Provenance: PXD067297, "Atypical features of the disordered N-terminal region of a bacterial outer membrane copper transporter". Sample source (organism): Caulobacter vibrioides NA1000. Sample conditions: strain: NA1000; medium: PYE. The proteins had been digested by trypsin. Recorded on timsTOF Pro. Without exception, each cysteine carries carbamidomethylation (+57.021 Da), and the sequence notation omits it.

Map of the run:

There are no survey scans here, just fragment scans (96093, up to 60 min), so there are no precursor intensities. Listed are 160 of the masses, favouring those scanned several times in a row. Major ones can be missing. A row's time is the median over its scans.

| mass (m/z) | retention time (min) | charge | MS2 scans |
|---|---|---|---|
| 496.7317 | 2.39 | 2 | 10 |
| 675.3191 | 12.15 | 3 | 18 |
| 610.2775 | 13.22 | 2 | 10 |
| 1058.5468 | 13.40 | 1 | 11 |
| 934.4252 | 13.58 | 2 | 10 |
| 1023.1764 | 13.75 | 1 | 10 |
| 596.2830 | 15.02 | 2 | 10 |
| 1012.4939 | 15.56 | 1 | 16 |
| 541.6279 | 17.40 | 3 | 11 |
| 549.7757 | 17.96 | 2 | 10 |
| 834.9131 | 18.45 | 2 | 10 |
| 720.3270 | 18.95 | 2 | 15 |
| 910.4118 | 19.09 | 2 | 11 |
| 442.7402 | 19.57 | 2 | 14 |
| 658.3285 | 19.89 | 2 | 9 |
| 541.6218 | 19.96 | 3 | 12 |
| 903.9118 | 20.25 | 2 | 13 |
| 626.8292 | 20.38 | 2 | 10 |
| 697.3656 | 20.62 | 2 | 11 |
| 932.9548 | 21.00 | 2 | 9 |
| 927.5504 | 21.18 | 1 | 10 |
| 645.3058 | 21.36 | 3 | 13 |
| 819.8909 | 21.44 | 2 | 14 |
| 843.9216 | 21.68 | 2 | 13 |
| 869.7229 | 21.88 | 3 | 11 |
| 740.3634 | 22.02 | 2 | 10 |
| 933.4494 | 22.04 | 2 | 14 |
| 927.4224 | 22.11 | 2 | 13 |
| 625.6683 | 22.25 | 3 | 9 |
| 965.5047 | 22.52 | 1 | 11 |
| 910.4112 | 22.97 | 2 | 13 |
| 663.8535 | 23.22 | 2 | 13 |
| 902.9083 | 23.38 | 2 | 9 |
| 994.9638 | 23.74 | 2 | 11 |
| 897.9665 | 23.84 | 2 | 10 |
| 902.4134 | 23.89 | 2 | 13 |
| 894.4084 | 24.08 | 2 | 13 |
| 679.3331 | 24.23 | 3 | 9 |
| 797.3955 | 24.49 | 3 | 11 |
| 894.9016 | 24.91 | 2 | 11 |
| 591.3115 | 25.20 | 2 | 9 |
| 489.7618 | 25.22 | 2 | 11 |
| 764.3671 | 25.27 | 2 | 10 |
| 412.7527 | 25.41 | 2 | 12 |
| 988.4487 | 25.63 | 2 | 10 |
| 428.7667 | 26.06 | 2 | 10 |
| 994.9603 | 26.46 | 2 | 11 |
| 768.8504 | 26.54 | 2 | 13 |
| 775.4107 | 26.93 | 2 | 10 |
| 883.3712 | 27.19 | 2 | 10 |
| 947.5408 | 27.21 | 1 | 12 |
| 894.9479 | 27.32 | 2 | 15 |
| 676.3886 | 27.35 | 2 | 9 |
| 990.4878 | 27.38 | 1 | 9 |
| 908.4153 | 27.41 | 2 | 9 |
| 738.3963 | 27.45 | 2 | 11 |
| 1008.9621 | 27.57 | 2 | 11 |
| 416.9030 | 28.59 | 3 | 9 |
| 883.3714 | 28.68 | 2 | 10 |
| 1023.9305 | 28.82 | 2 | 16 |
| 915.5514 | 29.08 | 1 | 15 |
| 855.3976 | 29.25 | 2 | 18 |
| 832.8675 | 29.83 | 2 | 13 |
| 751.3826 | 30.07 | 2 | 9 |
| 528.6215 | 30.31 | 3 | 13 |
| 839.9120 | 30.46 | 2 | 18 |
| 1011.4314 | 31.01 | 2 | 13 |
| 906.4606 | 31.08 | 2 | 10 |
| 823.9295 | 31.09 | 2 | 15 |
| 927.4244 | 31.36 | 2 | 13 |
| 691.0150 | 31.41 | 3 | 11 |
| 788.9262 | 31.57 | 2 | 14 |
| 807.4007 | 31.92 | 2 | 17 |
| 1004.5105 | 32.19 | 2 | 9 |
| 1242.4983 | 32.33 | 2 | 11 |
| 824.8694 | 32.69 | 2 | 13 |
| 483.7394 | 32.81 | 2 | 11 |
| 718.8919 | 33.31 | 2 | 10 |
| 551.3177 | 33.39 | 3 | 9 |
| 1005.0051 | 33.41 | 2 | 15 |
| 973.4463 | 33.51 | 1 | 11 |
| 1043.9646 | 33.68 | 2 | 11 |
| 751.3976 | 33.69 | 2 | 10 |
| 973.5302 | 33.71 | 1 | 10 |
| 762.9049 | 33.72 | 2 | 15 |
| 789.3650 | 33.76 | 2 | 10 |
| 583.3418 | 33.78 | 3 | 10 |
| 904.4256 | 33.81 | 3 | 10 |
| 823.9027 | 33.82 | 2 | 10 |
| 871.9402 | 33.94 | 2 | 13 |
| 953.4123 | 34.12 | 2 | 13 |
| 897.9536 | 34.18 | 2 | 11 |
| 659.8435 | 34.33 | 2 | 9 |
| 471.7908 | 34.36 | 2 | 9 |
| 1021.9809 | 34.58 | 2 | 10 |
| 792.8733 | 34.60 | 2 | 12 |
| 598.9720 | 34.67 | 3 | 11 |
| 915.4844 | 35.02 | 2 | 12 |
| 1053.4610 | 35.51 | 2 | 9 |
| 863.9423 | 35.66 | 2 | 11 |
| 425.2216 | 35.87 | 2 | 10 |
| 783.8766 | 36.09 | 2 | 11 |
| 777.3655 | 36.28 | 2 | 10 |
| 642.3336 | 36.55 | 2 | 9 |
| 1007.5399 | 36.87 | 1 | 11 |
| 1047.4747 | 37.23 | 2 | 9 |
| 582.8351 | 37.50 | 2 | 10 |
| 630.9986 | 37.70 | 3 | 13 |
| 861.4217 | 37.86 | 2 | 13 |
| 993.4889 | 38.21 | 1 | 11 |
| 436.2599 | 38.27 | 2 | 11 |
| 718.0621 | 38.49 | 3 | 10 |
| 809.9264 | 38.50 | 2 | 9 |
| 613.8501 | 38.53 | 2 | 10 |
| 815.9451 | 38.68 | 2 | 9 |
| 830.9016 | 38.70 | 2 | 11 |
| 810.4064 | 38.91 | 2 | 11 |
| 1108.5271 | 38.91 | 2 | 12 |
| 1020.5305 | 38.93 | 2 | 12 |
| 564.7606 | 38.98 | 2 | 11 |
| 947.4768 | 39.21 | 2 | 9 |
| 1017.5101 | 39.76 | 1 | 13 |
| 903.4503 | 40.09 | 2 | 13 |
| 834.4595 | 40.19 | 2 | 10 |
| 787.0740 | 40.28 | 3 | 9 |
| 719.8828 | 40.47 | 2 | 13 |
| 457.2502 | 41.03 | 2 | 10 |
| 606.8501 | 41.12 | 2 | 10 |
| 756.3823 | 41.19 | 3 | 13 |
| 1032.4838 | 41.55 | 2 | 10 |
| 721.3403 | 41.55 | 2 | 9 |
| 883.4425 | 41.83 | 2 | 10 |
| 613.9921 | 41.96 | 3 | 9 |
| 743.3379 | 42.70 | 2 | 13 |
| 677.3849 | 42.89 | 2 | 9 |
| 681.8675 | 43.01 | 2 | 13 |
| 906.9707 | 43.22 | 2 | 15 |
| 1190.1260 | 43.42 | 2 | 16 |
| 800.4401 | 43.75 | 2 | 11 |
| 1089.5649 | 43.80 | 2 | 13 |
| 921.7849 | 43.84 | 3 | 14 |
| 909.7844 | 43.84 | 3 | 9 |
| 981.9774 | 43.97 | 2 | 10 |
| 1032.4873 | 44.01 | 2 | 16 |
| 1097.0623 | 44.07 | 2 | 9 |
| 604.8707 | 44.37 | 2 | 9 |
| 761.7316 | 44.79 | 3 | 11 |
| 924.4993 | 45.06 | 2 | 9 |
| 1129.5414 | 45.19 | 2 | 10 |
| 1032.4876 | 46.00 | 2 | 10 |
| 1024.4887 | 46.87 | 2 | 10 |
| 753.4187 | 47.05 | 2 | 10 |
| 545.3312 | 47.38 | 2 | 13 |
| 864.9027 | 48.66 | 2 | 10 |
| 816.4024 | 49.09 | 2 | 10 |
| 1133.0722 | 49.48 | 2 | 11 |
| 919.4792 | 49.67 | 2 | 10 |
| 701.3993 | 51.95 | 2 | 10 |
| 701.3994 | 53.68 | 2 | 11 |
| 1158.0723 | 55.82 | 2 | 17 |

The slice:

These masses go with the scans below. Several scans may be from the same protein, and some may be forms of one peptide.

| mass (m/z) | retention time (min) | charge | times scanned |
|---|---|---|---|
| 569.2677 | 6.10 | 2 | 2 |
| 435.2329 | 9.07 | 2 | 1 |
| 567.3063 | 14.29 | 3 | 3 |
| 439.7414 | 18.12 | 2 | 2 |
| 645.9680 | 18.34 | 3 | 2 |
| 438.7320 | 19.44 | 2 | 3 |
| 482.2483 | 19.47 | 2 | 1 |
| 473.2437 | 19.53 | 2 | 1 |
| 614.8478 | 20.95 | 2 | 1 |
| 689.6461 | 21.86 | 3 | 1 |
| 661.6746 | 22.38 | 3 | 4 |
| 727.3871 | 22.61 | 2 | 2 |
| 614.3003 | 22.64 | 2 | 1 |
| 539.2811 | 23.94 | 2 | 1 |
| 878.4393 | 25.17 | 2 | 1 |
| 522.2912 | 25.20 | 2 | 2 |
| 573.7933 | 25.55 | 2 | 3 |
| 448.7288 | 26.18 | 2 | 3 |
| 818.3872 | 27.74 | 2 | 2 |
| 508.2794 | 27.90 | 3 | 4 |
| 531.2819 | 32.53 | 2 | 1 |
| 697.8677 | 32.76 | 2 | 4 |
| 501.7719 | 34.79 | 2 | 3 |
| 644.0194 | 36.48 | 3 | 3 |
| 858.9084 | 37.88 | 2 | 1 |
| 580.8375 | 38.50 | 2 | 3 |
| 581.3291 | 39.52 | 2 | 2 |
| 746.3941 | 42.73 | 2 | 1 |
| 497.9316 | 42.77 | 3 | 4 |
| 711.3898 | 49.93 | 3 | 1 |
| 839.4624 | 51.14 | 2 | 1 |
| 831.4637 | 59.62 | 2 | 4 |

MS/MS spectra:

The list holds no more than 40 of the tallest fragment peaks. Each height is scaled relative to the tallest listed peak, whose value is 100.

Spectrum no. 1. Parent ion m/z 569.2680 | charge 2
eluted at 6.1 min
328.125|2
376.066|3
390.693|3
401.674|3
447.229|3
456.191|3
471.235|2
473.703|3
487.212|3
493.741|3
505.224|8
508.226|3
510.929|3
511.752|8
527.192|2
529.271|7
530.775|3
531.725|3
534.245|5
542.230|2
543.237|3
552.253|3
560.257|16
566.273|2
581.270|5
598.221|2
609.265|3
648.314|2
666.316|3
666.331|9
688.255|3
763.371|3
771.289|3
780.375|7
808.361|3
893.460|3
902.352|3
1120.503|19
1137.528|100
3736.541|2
Best candidate: DELNHTGSHK - confident, 99%
Source protein: Tryptophan synthase beta chain (trpB, P12290)
Matched peaks: 529.271: y5, 666.331: y6 +H, 780.375: y7 +N, 390.693: y7^2+, 893.460: y8 +L, 447.229: y8^2+, 511.752: y9^2+ +E, 609.265: b5, 648.314: y6-H2O, 487.212: b9-H2O^2+, 581.270: a5, 560.257: precursor-H2O^2+, 1137.528: precursor

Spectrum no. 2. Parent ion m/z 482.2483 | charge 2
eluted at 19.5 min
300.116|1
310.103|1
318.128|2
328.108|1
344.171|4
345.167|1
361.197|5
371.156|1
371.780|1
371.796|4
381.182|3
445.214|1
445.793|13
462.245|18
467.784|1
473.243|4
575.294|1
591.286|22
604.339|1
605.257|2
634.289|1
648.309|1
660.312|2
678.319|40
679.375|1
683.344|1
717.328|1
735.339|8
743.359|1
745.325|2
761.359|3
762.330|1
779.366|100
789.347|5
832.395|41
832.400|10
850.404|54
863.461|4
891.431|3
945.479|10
Best candidate: IATSETWR - confident, 99%
Source protein: Single-stranded DNA-binding protein (ssb, Q9A894)
Matched peaks: 361.197: y2 +WR, 462.245: y3 +T, 591.286: y4 +E, 678.319: y5 +S, 779.366: y6 +T, 850.404: y7 +A, 344.171: y2-NH3, 445.214: y3-NH3, 660.312: y5-H2O, 761.359: y6-H2O, 381.182: y6-H2O^2+, 832.395: y7-H2O, 473.243: precursor-H2O^2+, 300.116: internal TSE-H2O, 318.128: internal TSE

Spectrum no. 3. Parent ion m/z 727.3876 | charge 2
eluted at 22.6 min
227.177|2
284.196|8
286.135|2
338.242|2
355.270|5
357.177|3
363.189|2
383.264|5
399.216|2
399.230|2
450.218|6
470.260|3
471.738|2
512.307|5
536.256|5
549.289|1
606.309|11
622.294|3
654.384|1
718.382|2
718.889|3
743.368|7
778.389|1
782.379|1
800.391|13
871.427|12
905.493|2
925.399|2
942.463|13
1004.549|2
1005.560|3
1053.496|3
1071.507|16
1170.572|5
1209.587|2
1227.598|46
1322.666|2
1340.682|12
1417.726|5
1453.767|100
Best candidate: LIGVEAAGHGVSTDK - confident, 99%
Source protein: Tryptophan synthase beta chain (trpB, P12290)
Matched peaks: 363.189: y3 +TDK, 450.218: y4 +S, 549.289: y5 +V, 606.309: y6 +G, 743.368: y7 +H, 800.391: y8 +G, 871.427: y9 +A, 942.463: y10 +A, 471.738: y10^2+, 1071.507: y11 +E, 536.256: y11^2+, 1170.572: y12 +V, 1227.598: y13 +G, 1340.682: y14 +I, 227.177: b2 +LI, 284.196: b3 +G, 383.264: b4 +V, 512.307: b5 +E, 654.384: b7 +AA, 905.493: b10 +GHG, 1004.549: b11 +V, 782.379: y8-H2O, 1053.496: y11-H2O, 1209.587: y13-H2O, 1322.666: y14-H2O, 355.270: a4, 718.382: precursor-H2O^2+, 1453.767: precursor, 357.177: internal GVEA, 718.889: precursor-H2O^2+ isotope

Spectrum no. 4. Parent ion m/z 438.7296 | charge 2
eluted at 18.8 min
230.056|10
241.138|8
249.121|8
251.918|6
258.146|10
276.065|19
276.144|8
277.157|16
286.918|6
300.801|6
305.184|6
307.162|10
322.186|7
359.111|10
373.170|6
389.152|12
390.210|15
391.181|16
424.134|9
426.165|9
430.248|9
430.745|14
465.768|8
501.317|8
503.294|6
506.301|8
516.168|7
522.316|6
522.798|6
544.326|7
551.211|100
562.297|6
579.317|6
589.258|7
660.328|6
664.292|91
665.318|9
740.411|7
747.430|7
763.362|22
Best candidate: LVICDEK - confident, 99%
Source protein: Phosphoglucosamine mutase (glmM, B8GXK7)
Matched peaks: 391.181: y3 +DEK, 551.211: y4 +C, 664.292: y5 +I, 763.362: y6 +V, 258.146: y2-H2O, 373.170: y3-H2O, 276.065: internal CD, 389.152: internal ICD

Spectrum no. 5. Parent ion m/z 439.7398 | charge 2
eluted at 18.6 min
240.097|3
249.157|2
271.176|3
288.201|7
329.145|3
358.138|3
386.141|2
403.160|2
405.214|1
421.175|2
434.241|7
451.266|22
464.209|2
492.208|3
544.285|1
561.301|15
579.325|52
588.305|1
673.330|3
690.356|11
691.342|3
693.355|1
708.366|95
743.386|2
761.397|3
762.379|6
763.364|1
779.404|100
Best candidate: VAEQYLR - confident, 99%
Source protein: Single-stranded DNA-binding protein (ssb, Q9A894)
Matched peaks: 288.201: y2 +LR, 451.266: y3 +Y, 579.325: y4 +Q, 708.366: y5 +E, 779.404: y6 +A, 271.176: y2-NH3, 434.241: y3-NH3, 690.356: y5-H2O, 691.342: y5-NH3, 761.397: y6-H2O, 762.379: y6-NH3, 329.145: internal AEQ, 403.160: internal EQY-H2O, 405.214: internal QYL, 421.175: internal EQY, 492.208: internal AEQY

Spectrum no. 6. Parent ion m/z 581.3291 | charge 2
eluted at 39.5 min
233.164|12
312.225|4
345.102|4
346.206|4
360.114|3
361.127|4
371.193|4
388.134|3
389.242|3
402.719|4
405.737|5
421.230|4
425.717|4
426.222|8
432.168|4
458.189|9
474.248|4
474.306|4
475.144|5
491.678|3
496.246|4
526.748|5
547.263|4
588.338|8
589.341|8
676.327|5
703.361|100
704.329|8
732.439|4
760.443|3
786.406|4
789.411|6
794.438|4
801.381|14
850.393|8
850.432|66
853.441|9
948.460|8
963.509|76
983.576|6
Best candidate: VVIFN[+0.9840]DNLVK - likely, 65%
Source protein: Single-stranded DNA-binding protein (ssb, Q9A894), if the peptide is right
Matched peaks: 588.338: y5, 703.361: y6 +N[+0.9840], 850.432: y7 +F, 425.717: y7^2+, 963.509: y8 +I, 312.225: b3 +VVI, 345.102: internal N[+0.9840]DN, 458.189: internal N[+0.9840]DNL

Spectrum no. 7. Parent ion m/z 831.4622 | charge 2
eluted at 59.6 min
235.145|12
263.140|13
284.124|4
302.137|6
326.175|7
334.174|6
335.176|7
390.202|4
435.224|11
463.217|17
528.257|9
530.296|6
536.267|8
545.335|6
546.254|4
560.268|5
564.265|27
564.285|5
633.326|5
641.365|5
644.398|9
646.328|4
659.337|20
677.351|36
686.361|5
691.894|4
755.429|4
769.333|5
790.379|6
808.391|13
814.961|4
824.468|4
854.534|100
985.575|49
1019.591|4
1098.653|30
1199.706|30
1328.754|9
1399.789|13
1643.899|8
Best candidate: YVAETLMPLVLDLGK - confident, 99%
Source protein: Tryptophan synthase beta chain (trpB, P12290)
Matched peaks: 545.335: y5, 644.398: y6 +V, 854.534: y8 +PL, 985.575: y9 +M, 1098.653: y10 +L, 1199.706: y11 +T, 1328.754: y12 +E, 1399.789: y13 +A, 263.140: b2 +YV, 334.174: b3 +A, 463.217: b4 +E, 564.265: b5 +T, 677.351: b6 +L, 808.391: b7 +M, 691.894: y13-NH3^2+, 546.254: b5-H2O, 659.337: b6-H2O, 790.379: b7-H2O, 235.145: a2, 435.224: a4, 536.267: a5, 284.124: internal AET-H2O, 302.137: internal AET

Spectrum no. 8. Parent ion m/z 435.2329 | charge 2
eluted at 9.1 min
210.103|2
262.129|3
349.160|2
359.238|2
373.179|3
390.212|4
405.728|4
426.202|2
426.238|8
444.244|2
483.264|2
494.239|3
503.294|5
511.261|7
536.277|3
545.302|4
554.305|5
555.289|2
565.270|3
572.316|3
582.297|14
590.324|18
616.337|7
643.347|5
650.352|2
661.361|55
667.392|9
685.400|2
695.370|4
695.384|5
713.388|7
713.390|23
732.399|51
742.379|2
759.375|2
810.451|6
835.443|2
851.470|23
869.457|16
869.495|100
Best candidate: HAASLTGGR - confident, 99%
Source protein: Tryptophan synthase beta chain (trpB, P12290)
Matched peaks: 390.212: y4, 503.294: y5 +L, 590.324: y6 +S, 661.361: y7 +A, 732.399: y8 +A, 373.179: y4-NH3, 572.316: y6-H2O, 643.347: y7-H2O, 262.129: b3-H2O, 349.160: b4-H2O, 869.457: precursor

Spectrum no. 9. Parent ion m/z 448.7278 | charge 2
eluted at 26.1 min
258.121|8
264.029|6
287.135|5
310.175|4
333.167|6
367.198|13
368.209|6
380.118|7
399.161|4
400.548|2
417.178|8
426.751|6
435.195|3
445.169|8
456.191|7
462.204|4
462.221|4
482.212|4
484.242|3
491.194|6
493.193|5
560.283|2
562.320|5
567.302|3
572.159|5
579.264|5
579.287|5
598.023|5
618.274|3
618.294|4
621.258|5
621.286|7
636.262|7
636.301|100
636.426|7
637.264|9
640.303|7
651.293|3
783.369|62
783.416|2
Best candidate: LFGPDGYK - confident, 99%
Source protein: Phosphoglucosamine mutase (glmM, B8GXK7)
Matched peaks: 310.175: y2 +YK, 367.198: y3 +G, 579.287: y5 +PD, 636.301: y6 +G, 783.369: y7 +F, 618.294: y6-H2O, 417.178: internal FGPD

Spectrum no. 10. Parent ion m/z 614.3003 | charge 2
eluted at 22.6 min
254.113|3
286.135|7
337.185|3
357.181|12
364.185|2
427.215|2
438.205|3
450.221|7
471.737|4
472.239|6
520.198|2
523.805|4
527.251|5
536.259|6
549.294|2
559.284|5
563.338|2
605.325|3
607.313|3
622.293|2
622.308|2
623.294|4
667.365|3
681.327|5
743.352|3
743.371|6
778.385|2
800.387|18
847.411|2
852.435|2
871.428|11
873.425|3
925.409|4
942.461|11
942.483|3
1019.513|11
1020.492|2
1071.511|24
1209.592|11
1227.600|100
Against scan 3, this peptide measures about 226.17 Da lighter. Shared peaks include scan 3's y5, y7, y8, y9, y10, y10^2+, y11 and y11^2+. Shifted by that mass: that scan's b5 to 286.135 (b3 here), b11 to 778.385 (b9 here).
Best candidate: GVEAAGHGVSTDK - confident, 99%
Source protein: Tryptophan synthase beta chain (trpB, P12290)
Matched peaks: 450.221: y4, 549.294: y5 +V, 743.371: y7 +HG, 800.387: y8 +G, 871.428: y9 +A, 942.461: y10 +A, 471.737: y10^2+, 1071.511: y11 +E, 536.259: y11^2+, 286.135: b3 +GVE, 357.181: b4 +A, 622.293: b7 +AGH, 778.385: b9 +GV, 427.215: y9-H2O^2+, 527.251: y11-H2O^2+, 847.411: b10-H2O, 1227.600: precursor

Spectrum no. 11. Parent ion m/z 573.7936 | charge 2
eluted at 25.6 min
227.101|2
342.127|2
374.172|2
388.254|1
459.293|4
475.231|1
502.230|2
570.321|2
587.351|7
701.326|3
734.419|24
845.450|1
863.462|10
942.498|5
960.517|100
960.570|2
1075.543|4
Best candidate: ADPEFQAQLK - confident, 99%
Source protein: Tryptophan synthase beta chain (trpB, P12290)
Matched peaks: 388.254: y3 +QLK, 459.293: y4 +A, 587.351: y5 +Q, 734.419: y6 +F, 863.462: y7 +E, 960.517: y8 +P, 1075.543: y9 +D, 570.321: y5-NH3, 845.450: y7-H2O, 942.498: y8-H2O, 227.101: internal PE, 342.127: internal DPE, 374.172: internal PEF, 475.231: internal FQAQ, 502.230: internal PEFQ, 701.326: internal PEFQAQ

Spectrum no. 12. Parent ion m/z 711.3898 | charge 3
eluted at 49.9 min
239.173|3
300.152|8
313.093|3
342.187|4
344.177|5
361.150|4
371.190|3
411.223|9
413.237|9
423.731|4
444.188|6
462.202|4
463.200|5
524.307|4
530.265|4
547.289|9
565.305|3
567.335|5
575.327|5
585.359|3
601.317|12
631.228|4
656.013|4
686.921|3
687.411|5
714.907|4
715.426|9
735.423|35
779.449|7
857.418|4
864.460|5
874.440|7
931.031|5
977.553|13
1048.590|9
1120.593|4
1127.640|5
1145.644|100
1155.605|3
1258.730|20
Best candidate: LCSTLEGIIPALEPAHALAR - confident, 99%
Source protein: Tryptophan synthase beta chain (trpB, P12290)
Matched peaks: 567.335: y5, 735.423: y7 +PA, 864.460: y8 +E, 977.553: y9 +L, 1048.590: y10 +A, 1145.644: y11 +P, 1258.730: y12 +I, 714.907: y14^2+ +GI, 779.449: y15^2+ +E, 361.150: b3 +LCS, 462.202: b4 +T, 874.440: b8, 1155.605: b11 +IPA, 423.731: y8-H2O^2+, 1127.640: y11-H2O, 444.188: b4-H2O, 411.223: internal PALE, 413.237: internal LEGI

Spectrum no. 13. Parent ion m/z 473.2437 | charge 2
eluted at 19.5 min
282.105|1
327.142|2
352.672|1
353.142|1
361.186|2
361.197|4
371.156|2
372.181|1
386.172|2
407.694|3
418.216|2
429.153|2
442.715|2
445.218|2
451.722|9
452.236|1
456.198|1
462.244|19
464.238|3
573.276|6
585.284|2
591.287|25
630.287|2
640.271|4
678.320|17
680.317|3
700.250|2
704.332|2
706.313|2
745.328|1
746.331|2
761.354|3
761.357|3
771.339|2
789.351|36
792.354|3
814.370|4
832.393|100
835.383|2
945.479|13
Against scan 2, the neutral mass is about 18.01 Da lighter. Shared peaks include that scan's y2, y3, y4 and y5. Moved by the same mass: that scan's y6 to 761.357, y7 to 832.393.
Best candidate: IAT[-18.0106]SETWR - probable, 85%
Source protein: Single-stranded DNA-binding protein (ssb, Q9A894)
Matched peaks: 361.197: y2 +WR, 462.244: y3 +T, 591.287: y4 +E, 678.320: y5 +S, 761.357: y6 +T[-18.0106], 832.393: y7 +A, 585.284: b6, 445.218: y3-NH3, 573.276: y4-H2O, 407.694: y7-H2O^2+, 464.238: precursor-H2O^2+, 945.479: precursor, 371.156: internal AT[-18.0106]SE

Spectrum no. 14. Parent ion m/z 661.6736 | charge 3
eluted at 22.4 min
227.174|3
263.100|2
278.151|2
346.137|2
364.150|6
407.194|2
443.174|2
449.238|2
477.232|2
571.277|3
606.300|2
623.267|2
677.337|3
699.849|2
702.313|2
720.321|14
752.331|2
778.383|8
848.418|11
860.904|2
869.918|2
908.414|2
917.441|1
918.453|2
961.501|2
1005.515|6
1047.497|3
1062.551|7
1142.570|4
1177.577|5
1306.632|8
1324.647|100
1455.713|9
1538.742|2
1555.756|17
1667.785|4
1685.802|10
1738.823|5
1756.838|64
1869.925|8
Best candidate: IIAETGAGQHGVATATVCAR - confident, 99%
Source protein: Tryptophan synthase beta chain (trpB, P12290)
Matched peaks: 606.300: y5, 677.337: y6 +A, 778.383: y7 +T, 1005.515: y10 +GVA, 1142.570: y11 +H, 699.849: y14^2+ +AGQ, 1455.713: y15 +G, 1685.802: y17 +ET, 1756.838: y18 +A, 1869.925: y19 +I, 227.174: b2 +II, 1538.742: y16-H2O, 1667.785: y17-H2O, 1738.823: y18-H2O, 869.918: y18-H2O^2+

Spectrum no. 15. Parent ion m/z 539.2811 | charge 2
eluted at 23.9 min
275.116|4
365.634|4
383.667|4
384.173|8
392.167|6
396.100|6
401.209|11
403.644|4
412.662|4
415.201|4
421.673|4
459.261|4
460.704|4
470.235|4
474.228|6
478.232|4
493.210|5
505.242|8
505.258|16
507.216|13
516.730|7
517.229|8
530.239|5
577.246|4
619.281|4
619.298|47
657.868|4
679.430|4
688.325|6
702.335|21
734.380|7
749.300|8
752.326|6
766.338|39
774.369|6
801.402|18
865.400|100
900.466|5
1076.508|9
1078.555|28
Best candidate: IVVM[+15.9949]NLCGR - confident, 99%
Source protein: Tryptophan synthase beta chain (trpB, P12290)
Matched peaks: 392.167: y3 +CGR, 505.258: y4 +L, 619.298: y5 +N, 766.338: y6 +M[+15.9949], 383.667: y6^2+, 865.400: y7 +V, 459.261: b4, 702.335: y6-CH4SO, 749.300: y6-NH3, 801.402: y7-CH4SO, 900.466: y8-CH4SO, 474.228: y8-NH3^2+

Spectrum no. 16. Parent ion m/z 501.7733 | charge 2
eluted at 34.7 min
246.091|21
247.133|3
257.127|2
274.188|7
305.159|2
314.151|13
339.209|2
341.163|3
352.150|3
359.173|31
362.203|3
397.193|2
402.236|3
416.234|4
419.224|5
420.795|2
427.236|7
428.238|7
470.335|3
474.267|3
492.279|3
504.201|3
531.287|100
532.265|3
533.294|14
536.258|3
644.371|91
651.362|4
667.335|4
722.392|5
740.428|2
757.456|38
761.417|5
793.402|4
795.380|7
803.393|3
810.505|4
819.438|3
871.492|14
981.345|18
Best candidate: MNLLGAEVR - confident, 99%
Source protein: Tryptophan synthase beta chain (trpB, P12290)
Matched peaks: 274.188: y2 +VR, 474.267: y4 +AE, 531.287: y5 +G, 644.371: y6 +L, 757.456: y7 +L, 871.492: y8 +N, 246.091: b2 +MN, 359.173: b3 +L, 740.428: y7-NH3, 341.163: b3-H2O

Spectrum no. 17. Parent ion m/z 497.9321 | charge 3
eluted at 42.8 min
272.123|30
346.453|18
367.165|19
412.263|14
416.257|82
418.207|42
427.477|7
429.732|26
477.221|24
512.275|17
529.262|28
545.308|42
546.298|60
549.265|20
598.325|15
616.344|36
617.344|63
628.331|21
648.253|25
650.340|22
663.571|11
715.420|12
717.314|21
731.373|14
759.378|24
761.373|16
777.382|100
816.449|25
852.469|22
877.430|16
Best candidate: GDKDIFTVAEALGR - probable, 90%
Source protein: Tryptophan synthase beta chain (trpB, P12290)
Matched peaks: 416.257: y4, 545.308: y5 +E, 616.344: y6 +A, 715.420: y7 +V, 816.449: y8 +T, 529.262: b5, 777.382: b7 +FT, 598.325: y6-H2O, 759.378: b7-H2O, 650.340: b13-H2O^2+, 272.123: internal AEA

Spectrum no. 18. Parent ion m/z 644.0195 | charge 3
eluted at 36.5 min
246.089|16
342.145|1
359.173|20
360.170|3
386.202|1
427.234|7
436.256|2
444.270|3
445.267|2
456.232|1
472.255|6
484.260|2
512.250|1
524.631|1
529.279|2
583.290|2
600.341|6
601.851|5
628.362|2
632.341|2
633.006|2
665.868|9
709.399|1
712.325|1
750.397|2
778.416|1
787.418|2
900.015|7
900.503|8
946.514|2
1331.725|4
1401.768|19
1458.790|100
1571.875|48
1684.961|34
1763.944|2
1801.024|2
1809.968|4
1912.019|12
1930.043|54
Relative to scan 16, this peptide measures about 927.50 Da heavier. The peaks in common include that scan's b2 and b3. Shifted by that mass: scan 16's y4 to 1401.768 (y14 here), y5 to 1458.790 (y15 here), y6 to 1571.875 (y16 here), y7 to 1684.961 (y17 here).
Best candidate: MNLLGAEVRPVSSGTGTLK - probable, 90%
Source protein: Tryptophan synthase beta chain (trpB, P12290)
Matched peaks: 750.397: y8, 946.514: y10 +PV, 665.868: y13^2+ +EVR, 1401.768: y14 +A, 1458.790: y15 +G, 1571.875: y16 +L, 524.631: y16^3+, 1684.961: y17 +L, 900.015: y18^2+ +N, 600.341: y18^3+, 246.089: b2 +MN, 359.173: b3 +L, 472.255: b4 +L, 529.279: b5 +G, 342.145: b3-NH3, 512.250: b5-NH3, 583.290: b6-NH3, 712.325: b7-NH3, 484.260: b9-NH3^2+, 1930.043: precursor

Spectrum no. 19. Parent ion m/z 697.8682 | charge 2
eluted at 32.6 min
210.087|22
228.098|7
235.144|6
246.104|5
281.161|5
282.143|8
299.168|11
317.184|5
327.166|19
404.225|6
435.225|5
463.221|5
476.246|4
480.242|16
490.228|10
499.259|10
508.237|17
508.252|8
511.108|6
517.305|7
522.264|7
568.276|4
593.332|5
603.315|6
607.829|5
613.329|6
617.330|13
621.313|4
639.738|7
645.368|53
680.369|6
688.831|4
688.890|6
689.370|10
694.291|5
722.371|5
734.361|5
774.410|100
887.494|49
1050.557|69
Best candidate: GSTVYIEGALQTR - confident, 99%
Source protein: Single-stranded DNA-binding protein (ssb, Q9A894)
Matched peaks: 404.225: y3 +QTR, 517.305: y4 +L, 645.368: y6 +GA, 774.410: y7 +E, 887.494: y8 +I, 1050.557: y9 +Y, 508.237: b5, 617.330: y11-NH3^2+, 228.098: b3-H2O, 327.166: b4-H2O, 490.228: b5-H2O, 603.315: b6-H2O, 480.242: a5, 463.221: internal YIEG

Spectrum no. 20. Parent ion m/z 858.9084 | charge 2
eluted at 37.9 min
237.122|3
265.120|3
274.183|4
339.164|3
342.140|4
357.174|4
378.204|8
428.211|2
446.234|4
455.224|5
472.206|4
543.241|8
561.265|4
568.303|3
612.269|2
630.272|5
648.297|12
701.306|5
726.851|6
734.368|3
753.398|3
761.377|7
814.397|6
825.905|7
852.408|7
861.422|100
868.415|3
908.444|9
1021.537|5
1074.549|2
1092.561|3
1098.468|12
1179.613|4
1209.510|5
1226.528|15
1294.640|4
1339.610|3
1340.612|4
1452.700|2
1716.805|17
Best candidate: TYLLQDDDGQIIDAH - confident, 99%
Source protein: Tryptophan synthase beta chain (trpB, P12290)
Matched peaks: 342.140: y3 +DAH, 455.224: y4 +I, 568.303: y5 +I, 868.415: y8 +DGQ, 1098.468: y10 +DD, 1226.528: y11 +Q, 1339.610: y12 +L, 1452.700: y13 +L, 726.851: y13^2+, 265.120: b2 +TY, 378.204: b3 +L, 734.368: b6 +LQD, 1209.510: y11-NH3, 237.122: a2, 1716.805: precursor, 357.174: internal LQD, 472.206: internal LQDD, 1340.612: y12 isotope

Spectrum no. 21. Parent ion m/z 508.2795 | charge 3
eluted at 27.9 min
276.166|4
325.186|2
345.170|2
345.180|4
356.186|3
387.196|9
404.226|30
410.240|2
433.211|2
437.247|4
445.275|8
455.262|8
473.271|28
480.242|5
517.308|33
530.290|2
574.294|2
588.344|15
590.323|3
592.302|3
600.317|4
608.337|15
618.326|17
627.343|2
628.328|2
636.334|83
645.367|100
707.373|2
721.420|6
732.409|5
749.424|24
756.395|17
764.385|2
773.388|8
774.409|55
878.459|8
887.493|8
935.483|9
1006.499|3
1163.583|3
Against scan 19, this peptide measures about 128.09 Da heavier. Shared peaks include scan 19's y3, y4, y6, y7 and y8. Shifted by that mass: scan 19's b5 to 636.334 (b6 here).
Best candidate: KGSTVYIEGALQTR - confident, 99%
Source protein: Single-stranded DNA-binding protein (ssb, Q9A894)
Matched peaks: 276.166: y2 +TR, 404.226: y3 +Q, 517.308: y4 +L, 588.344: y5 +A, 645.367: y6 +G, 774.409: y7 +E, 887.493: y8 +I, 473.271: b5, 636.334: b6 +Y, 749.424: b7 +I, 878.459: b8 +E, 935.483: b9 +G, 387.196: y3-NH3, 756.395: y7-H2O, 455.262: b5-H2O, 618.326: b6-H2O, 445.275: a5, 608.337: a6, 721.420: a7

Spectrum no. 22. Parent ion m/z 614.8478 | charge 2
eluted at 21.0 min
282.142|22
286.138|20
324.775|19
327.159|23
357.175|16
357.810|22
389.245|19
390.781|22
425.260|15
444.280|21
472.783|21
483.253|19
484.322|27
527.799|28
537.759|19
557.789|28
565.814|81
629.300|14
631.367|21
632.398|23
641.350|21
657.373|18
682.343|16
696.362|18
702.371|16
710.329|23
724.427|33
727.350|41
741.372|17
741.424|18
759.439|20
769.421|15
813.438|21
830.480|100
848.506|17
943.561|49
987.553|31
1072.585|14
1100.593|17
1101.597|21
Best candidate: VGEIAQELGKGK - confident, 99%
Source protein: Tryptophan synthase beta chain (trpB, P12290)
Matched peaks: 389.245: y4, 631.367: y6 +EL, 759.439: y7 +Q, 830.480: y8 +A, 943.561: y9 +I, 1072.585: y10 +E, 286.138: b3 +VGE, 727.350: b7, 741.424: y7-H2O, 813.438: y8-NH3, 527.799: y10-H2O^2+, 710.329: b7-NH3

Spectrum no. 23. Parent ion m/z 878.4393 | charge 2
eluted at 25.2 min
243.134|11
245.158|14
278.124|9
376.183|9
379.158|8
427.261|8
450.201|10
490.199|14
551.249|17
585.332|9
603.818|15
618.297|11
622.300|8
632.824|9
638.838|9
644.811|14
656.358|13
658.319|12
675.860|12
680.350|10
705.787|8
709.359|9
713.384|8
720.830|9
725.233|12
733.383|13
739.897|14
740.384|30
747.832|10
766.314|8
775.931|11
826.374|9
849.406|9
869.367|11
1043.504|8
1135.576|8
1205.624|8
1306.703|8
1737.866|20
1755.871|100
Compared with scan 14, the neutral mass is about 227.13 Da lighter. Shifted by that mass: that scan's y5 to 379.158 (y3 here), y6 to 450.201 (y4 here), y7 to 551.249 (y5 here).
Best candidate: IIAETGAGQHGVATATVC - probable, 90%
Source protein: Tryptophan synthase beta chain (trpB, P12290)
Matched peaks: 379.158: y3 +TVC, 450.201: y4 +A, 551.249: y5 +T, 1043.504: y10, 427.261: b4, 585.332: b6 +TG, 656.358: b7 +A, 713.384: b8 +G, 1205.624: b13, 739.897: b16^2+ +TAT, 720.830: y15-H2O^2+, 680.350: b15-H2O^2+, 1755.871: precursor

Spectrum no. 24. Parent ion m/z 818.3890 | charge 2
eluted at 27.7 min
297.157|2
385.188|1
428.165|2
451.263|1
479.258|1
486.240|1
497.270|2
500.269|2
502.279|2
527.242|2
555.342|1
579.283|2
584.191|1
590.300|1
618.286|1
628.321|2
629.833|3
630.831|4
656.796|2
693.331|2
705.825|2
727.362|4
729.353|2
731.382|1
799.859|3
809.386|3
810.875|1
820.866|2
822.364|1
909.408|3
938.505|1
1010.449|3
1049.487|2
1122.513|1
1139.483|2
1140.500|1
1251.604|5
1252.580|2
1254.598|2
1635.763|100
Best candidate: PGAASLETSENADAFR - confident, 99%
Source protein: Uncharacterized protein (CCNA_03966, A0A0H3IZJ1)
Matched peaks: 579.283: y5, 693.331: y6 +N, 822.364: y7 +E, 909.408: y8 +S, 1010.449: y9 +T, 1139.483: y10 +E, 1252.580: y11 +L, 705.825: y13^2+ +AS, 297.157: b4, 497.270: b6 +SL, 727.362: b8 +ET, 618.286: y11-NH3^2+, 479.258: b6-H2O, 809.386: precursor-H2O^2+, 1635.763: precursor

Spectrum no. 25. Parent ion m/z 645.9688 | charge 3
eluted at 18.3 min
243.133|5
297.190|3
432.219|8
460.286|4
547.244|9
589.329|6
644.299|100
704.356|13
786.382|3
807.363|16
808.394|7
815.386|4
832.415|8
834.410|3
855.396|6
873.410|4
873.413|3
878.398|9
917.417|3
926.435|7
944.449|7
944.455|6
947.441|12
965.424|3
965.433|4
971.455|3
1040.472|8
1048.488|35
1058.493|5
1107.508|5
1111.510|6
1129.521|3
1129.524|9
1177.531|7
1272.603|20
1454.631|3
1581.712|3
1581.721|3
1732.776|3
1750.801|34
Best candidate: NAPAKPNDYSAYPDAEGR - confident, 99%
Source protein: Tryptophan synthase beta chain (trpB, P12290)
Matched peaks: 432.219: y4, 547.244: y5 +D, 644.299: y6 +P, 807.363: y7 +Y, 878.398: y8 +A, 965.433: y9 +S, 1750.801: y16, 808.394: b8, 971.455: b9 +Y, 1058.493: b10 +S, 1129.524: b11 +A, 1732.776: y16-H2O, 1040.472: b10-H2O, 1111.510: b11-H2O, 297.190: internal PAK
Another precursor seems to contribute: LETDQDETAIR [z=2] - 243.133: b2, 460.286: y4, 589.329: y5, 704.356: y6, 832.415: y7, 947.441: y8, 1048.488: y9, 1177.531: y10

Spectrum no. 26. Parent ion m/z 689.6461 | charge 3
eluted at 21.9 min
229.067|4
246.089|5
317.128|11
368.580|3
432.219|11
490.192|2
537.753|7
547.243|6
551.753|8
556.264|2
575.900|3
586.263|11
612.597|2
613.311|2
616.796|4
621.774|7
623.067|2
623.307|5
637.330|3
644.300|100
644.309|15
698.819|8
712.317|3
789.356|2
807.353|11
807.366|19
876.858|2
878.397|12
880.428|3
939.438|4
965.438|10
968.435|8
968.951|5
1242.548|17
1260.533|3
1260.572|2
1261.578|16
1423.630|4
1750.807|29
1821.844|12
Against scan 25, this peptide measures about 131.03 Da heavier. Recurring here: that scan's y4, y5, y6, y7, y8, y9 and y16. Moved by the same mass: scan 25's b8 to 939.438 (b9 here), b11 to 1260.572 (b12 here).
Best candidate: MNAPAKPNDYSAYPDAEGR - confident, 99%
Source protein: Tryptophan synthase beta chain (trpB, P12290)
Matched peaks: 432.219: y4, 547.243: y5 +D, 644.300: y6 +P, 807.366: y7 +Y, 878.397: y8 +A, 965.438: y9 +S, 1750.807: y16, 1821.844: y17 +A, 968.435: y18^2+ +N, 246.089: b2 +MN, 317.128: b3 +A, 613.311: b6 +PAK, 939.438: b9 +PND, 551.753: b10^2+ +Y, 1260.572: b12 +SA, 1423.630: b13 +Y, 712.317: b13^2+, 789.356: y7-H2O, 229.067: b2-NH3, 586.263: b11-H2O^2+, 1242.548: b12-H2O, 621.774: b12-H2O^2+, 490.192: internal PNDY

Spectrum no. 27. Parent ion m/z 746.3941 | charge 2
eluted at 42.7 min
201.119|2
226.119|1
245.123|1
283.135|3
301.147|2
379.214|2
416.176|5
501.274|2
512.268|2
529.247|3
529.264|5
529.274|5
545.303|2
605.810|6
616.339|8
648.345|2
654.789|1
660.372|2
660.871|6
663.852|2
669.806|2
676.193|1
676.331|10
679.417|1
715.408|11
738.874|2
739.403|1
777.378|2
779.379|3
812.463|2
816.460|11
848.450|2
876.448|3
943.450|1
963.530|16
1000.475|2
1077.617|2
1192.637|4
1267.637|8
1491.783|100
Same neutral mass as scan 17, in a different charge state and at about the same time. The peaks in common include scan 17's b5, b7, y5, y6, y7 and y8.
Best candidate: GDKDIFTVAEALGR - confident, 99%
Source protein: Tryptophan synthase beta chain (trpB, P12290)
Matched peaks: 545.303: y5, 616.339: y6 +A, 715.408: y7 +V, 816.460: y8 +T, 963.530: y9 +F, 660.372: y12^2+ +KDI, 301.147: b3 +GDK, 416.176: b4 +D, 529.264: b5 +I, 676.331: b6 +F, 777.378: b7 +T, 876.448: b8 +V, 283.135: b3-H2O, 848.450: a8, 1491.783: precursor

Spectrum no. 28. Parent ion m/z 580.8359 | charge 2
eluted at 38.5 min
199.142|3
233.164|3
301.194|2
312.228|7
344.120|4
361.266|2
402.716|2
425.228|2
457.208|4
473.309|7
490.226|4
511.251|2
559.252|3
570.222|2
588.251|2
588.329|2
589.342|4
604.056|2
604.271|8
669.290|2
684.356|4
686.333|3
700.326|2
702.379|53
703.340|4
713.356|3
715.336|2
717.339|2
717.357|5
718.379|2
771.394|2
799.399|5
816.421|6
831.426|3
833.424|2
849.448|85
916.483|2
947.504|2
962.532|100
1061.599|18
Best candidate: VVIFNDNLVK - confident, 99%
Source protein: Single-stranded DNA-binding protein (ssb, Q9A894)
Matched peaks: 473.309: y4, 702.379: y6 +ND, 849.448: y7 +F, 425.228: y7^2+, 962.532: y8 +I, 1061.599: y9 +V, 199.142: b2 +VV, 312.228: b3 +I, 344.120: internal NDN, 457.208: internal NDNL

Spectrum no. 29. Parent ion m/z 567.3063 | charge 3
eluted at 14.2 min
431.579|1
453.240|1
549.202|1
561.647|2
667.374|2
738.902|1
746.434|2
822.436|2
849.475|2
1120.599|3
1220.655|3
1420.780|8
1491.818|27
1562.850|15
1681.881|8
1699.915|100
Against scan 8, the neutral mass is about 830.45 Da heavier. Shifted by that mass: scan 8's y4 to 1220.655 (y12 here), y6 to 1420.780 (y14 here), y7 to 1491.818 (y15 here), y8 to 1562.850 (y16 here).
Best candidate: HAASLTGGRPGVLHGNR - probable, 90%
Source protein: Tryptophan synthase beta chain (trpB, P12290)
Matched peaks: 849.475: y8, 1220.655: y12, 667.374: y13^2+ +L, 1420.780: y14 +S, 1491.818: y15 +A, 1562.850: y16 +A, 1699.915: precursor

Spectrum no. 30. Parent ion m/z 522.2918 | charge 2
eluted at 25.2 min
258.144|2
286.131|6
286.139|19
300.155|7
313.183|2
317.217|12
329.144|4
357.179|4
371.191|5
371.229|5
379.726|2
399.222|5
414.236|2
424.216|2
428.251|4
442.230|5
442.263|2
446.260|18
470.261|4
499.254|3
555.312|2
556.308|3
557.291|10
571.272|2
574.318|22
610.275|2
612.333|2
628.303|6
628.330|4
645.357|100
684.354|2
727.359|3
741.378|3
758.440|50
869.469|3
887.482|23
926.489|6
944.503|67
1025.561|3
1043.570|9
Relative to scan 22, the neutral mass is about 185.11 Da lighter. Shared peaks include scan 22's b3 and b7. Moved by the same mass: that scan's y6 to 446.260 (y4 here), y7 to 574.318 (y5 here), y8 to 645.357 (y6 here), y9 to 758.440 (y7 here), y10 to 887.482 (y8 here).
Best candidate: VGEIAQELGK - confident, 99%
Source protein: Tryptophan synthase beta chain (trpB, P12290)
Matched peaks: 317.217: y3 +LGK, 446.260: y4 +E, 574.318: y5 +Q, 645.357: y6 +A, 758.440: y7 +I, 379.726: y7^2+, 887.482: y8 +E, 944.503: y9 +G, 286.139: b3 +VGE, 399.222: b4 +I, 470.261: b5 +A, 727.359: b7 +QE, 428.251: y4-H2O, 556.308: y5-H2O, 557.291: y5-NH3, 628.330: y6-NH3, 869.469: y8-H2O, 926.489: y9-H2O, 258.144: a3, 371.229: a4, 442.263: a5, 1043.570: precursor, 300.155: internal GEI, 329.144: internal AQE, 371.191: internal QEL, 442.230: internal EIAQ

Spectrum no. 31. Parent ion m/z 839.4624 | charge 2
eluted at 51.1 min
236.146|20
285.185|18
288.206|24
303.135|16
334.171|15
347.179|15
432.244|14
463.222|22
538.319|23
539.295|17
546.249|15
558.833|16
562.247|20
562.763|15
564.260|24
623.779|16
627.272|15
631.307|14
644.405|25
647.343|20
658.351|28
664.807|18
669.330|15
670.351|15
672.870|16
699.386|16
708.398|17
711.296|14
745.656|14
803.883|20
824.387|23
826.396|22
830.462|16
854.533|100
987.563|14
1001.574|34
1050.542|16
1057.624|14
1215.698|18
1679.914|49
Against scan 7, this peptide measures about 16.00 Da heavier. Recurring here: scan 7's b3, b4, b5, y6 and y8. Shifted by that mass: that scan's b7 to 824.387, y9 to 1001.574, y11 to 1215.698.
Best candidate: YVAETLM[+15.9949]PLVLDLGK - confident, 99%
Source protein: Tryptophan synthase beta chain (trpB, P12290)
Matched peaks: 432.244: y4, 644.405: y6 +VL, 854.533: y8 +PL, 1001.574: y9 +M[+15.9949], 1215.698: y11 +TL, 672.870: y12^2+ +E, 708.398: y13^2+ +A, 334.171: b3 +YVA, 463.222: b4 +E, 564.260: b5 +T, 824.387: b7 +LM[+15.9949], 699.386: y13-H2O^2+, 546.249: b5-H2O, 830.462: precursor-H2O^2+, 538.319: internal PLVLD

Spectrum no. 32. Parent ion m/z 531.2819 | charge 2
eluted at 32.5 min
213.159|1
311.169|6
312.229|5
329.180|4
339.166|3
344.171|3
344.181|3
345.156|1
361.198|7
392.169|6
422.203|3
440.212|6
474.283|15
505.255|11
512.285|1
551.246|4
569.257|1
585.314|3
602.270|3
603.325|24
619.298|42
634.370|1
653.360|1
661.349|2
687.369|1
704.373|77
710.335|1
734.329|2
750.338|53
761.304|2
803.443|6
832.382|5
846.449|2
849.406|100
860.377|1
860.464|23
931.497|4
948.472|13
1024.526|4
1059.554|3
Against scan 15, this peptide measures about 16.00 Da lighter. Recurring here: scan 15's y3, y4 and y5. Moved by the same mass: that scan's y6 to 750.338, y7 to 849.406.
Best candidate: IVVMNLCGR - confident, 99%
Source protein: Tryptophan synthase beta chain (trpB, P12290)
Matched peaks: 392.169: y3 +CGR, 505.255: y4 +L, 619.298: y5 +N, 750.338: y6 +M, 849.406: y7 +V, 948.472: y8 +V, 213.159: b2 +IV, 312.229: b3 +V, 602.270: y5-NH3, 832.382: y7-NH3, 653.360: b6-NH3, 345.156: internal VMN

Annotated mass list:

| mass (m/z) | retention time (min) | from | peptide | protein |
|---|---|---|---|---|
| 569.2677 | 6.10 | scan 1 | DELNHTGSHK | trpB |
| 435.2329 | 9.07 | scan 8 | HAASLTGGR | trpB |
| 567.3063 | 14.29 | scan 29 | HAASLTGGRPGVLHGNR | trpB |
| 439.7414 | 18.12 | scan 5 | VAEQYLR | ssb |
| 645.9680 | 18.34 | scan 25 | NAPAKPNDYSAYPDAEGR | trpB |
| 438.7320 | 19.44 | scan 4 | LVICDEK | glmM |
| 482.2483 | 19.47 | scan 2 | IATSETWR | ssb |
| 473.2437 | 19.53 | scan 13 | IAT[-18.0106]SETWR | ssb |
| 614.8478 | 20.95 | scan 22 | VGEIAQELGKGK | trpB |
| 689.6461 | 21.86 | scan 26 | MNAPAKPNDYSAYPDAEGR | trpB |
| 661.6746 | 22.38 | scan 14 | IIAETGAGQHGVATATVCAR | trpB |
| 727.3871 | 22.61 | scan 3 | LIGVEAAGHGVSTDK | trpB |
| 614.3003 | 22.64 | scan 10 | GVEAAGHGVSTDK | trpB |
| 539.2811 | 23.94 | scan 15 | IVVM[+15.9949]NLCGR | trpB |
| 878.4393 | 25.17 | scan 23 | IIAETGAGQHGVATATVC | trpB |
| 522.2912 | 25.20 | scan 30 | VGEIAQELGK | trpB |
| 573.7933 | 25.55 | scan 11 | ADPEFQAQLK | trpB |
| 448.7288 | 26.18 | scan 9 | LFGPDGYK | glmM |
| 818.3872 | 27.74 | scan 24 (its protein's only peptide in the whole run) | PGAASLETSENADAFR | Uncharacterized protein (A0A0H3IZJ1) (rests on one peptide) |
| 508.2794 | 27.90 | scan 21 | KGSTVYIEGALQTR | ssb |
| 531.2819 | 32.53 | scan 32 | IVVMNLCGR | trpB |
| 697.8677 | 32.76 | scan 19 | GSTVYIEGALQTR | ssb |
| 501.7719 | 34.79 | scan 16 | MNLLGAEVR | trpB |
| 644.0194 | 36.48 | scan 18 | MNLLGAEVRPVSSGTGTLK | trpB |
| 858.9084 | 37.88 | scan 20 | TYLLQDDDGQIIDAH | trpB |
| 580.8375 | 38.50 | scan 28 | VVIFNDNLVK | ssb |
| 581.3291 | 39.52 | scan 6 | VVIFN[+0.9840]DNLVK (uncertain) | ssb, if the peptide is right |
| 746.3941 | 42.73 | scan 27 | GDKDIFTVAEALGR | trpB |
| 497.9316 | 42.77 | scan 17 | GDKDIFTVAEALGR | trpB |
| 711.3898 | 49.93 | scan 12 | LCSTLEGIIPALEPAHALAR | trpB |
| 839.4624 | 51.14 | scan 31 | YVAETLM[+15.9949]PLVLDLGK | trpB |
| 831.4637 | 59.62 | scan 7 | YVAETLMPLVLDLGK | trpB |

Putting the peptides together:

- Scans 1, 3, 7, 8, 10, 11, 12, 14, 15, 16, 17, 18, 20, 22, 23, 25, 26, 27, 29, 30, 31 and 32: 19 peptides of Tryptophan synthase beta chain (trpB, P12290). These scans cover residues 1-19, 27-41, 48-57, 90-99, 118-137, 161-179, 264-310 and 350-404 of its 406 residues.
- Scans 2, 5, 13, 19, 21 and 28: 5 peptides of Single-stranded DNA-binding protein (ssb, Q9A894). These scans cover residues 34-41 and 57-87 of its 167 residues. Scan 6 may belong here too.
- Scans 4 and 9: 2 peptides of Phosphoglucosamine mutase (glmM, B8GXK7). These scans cover residues 115-122 and 251-257 of its 448 residues.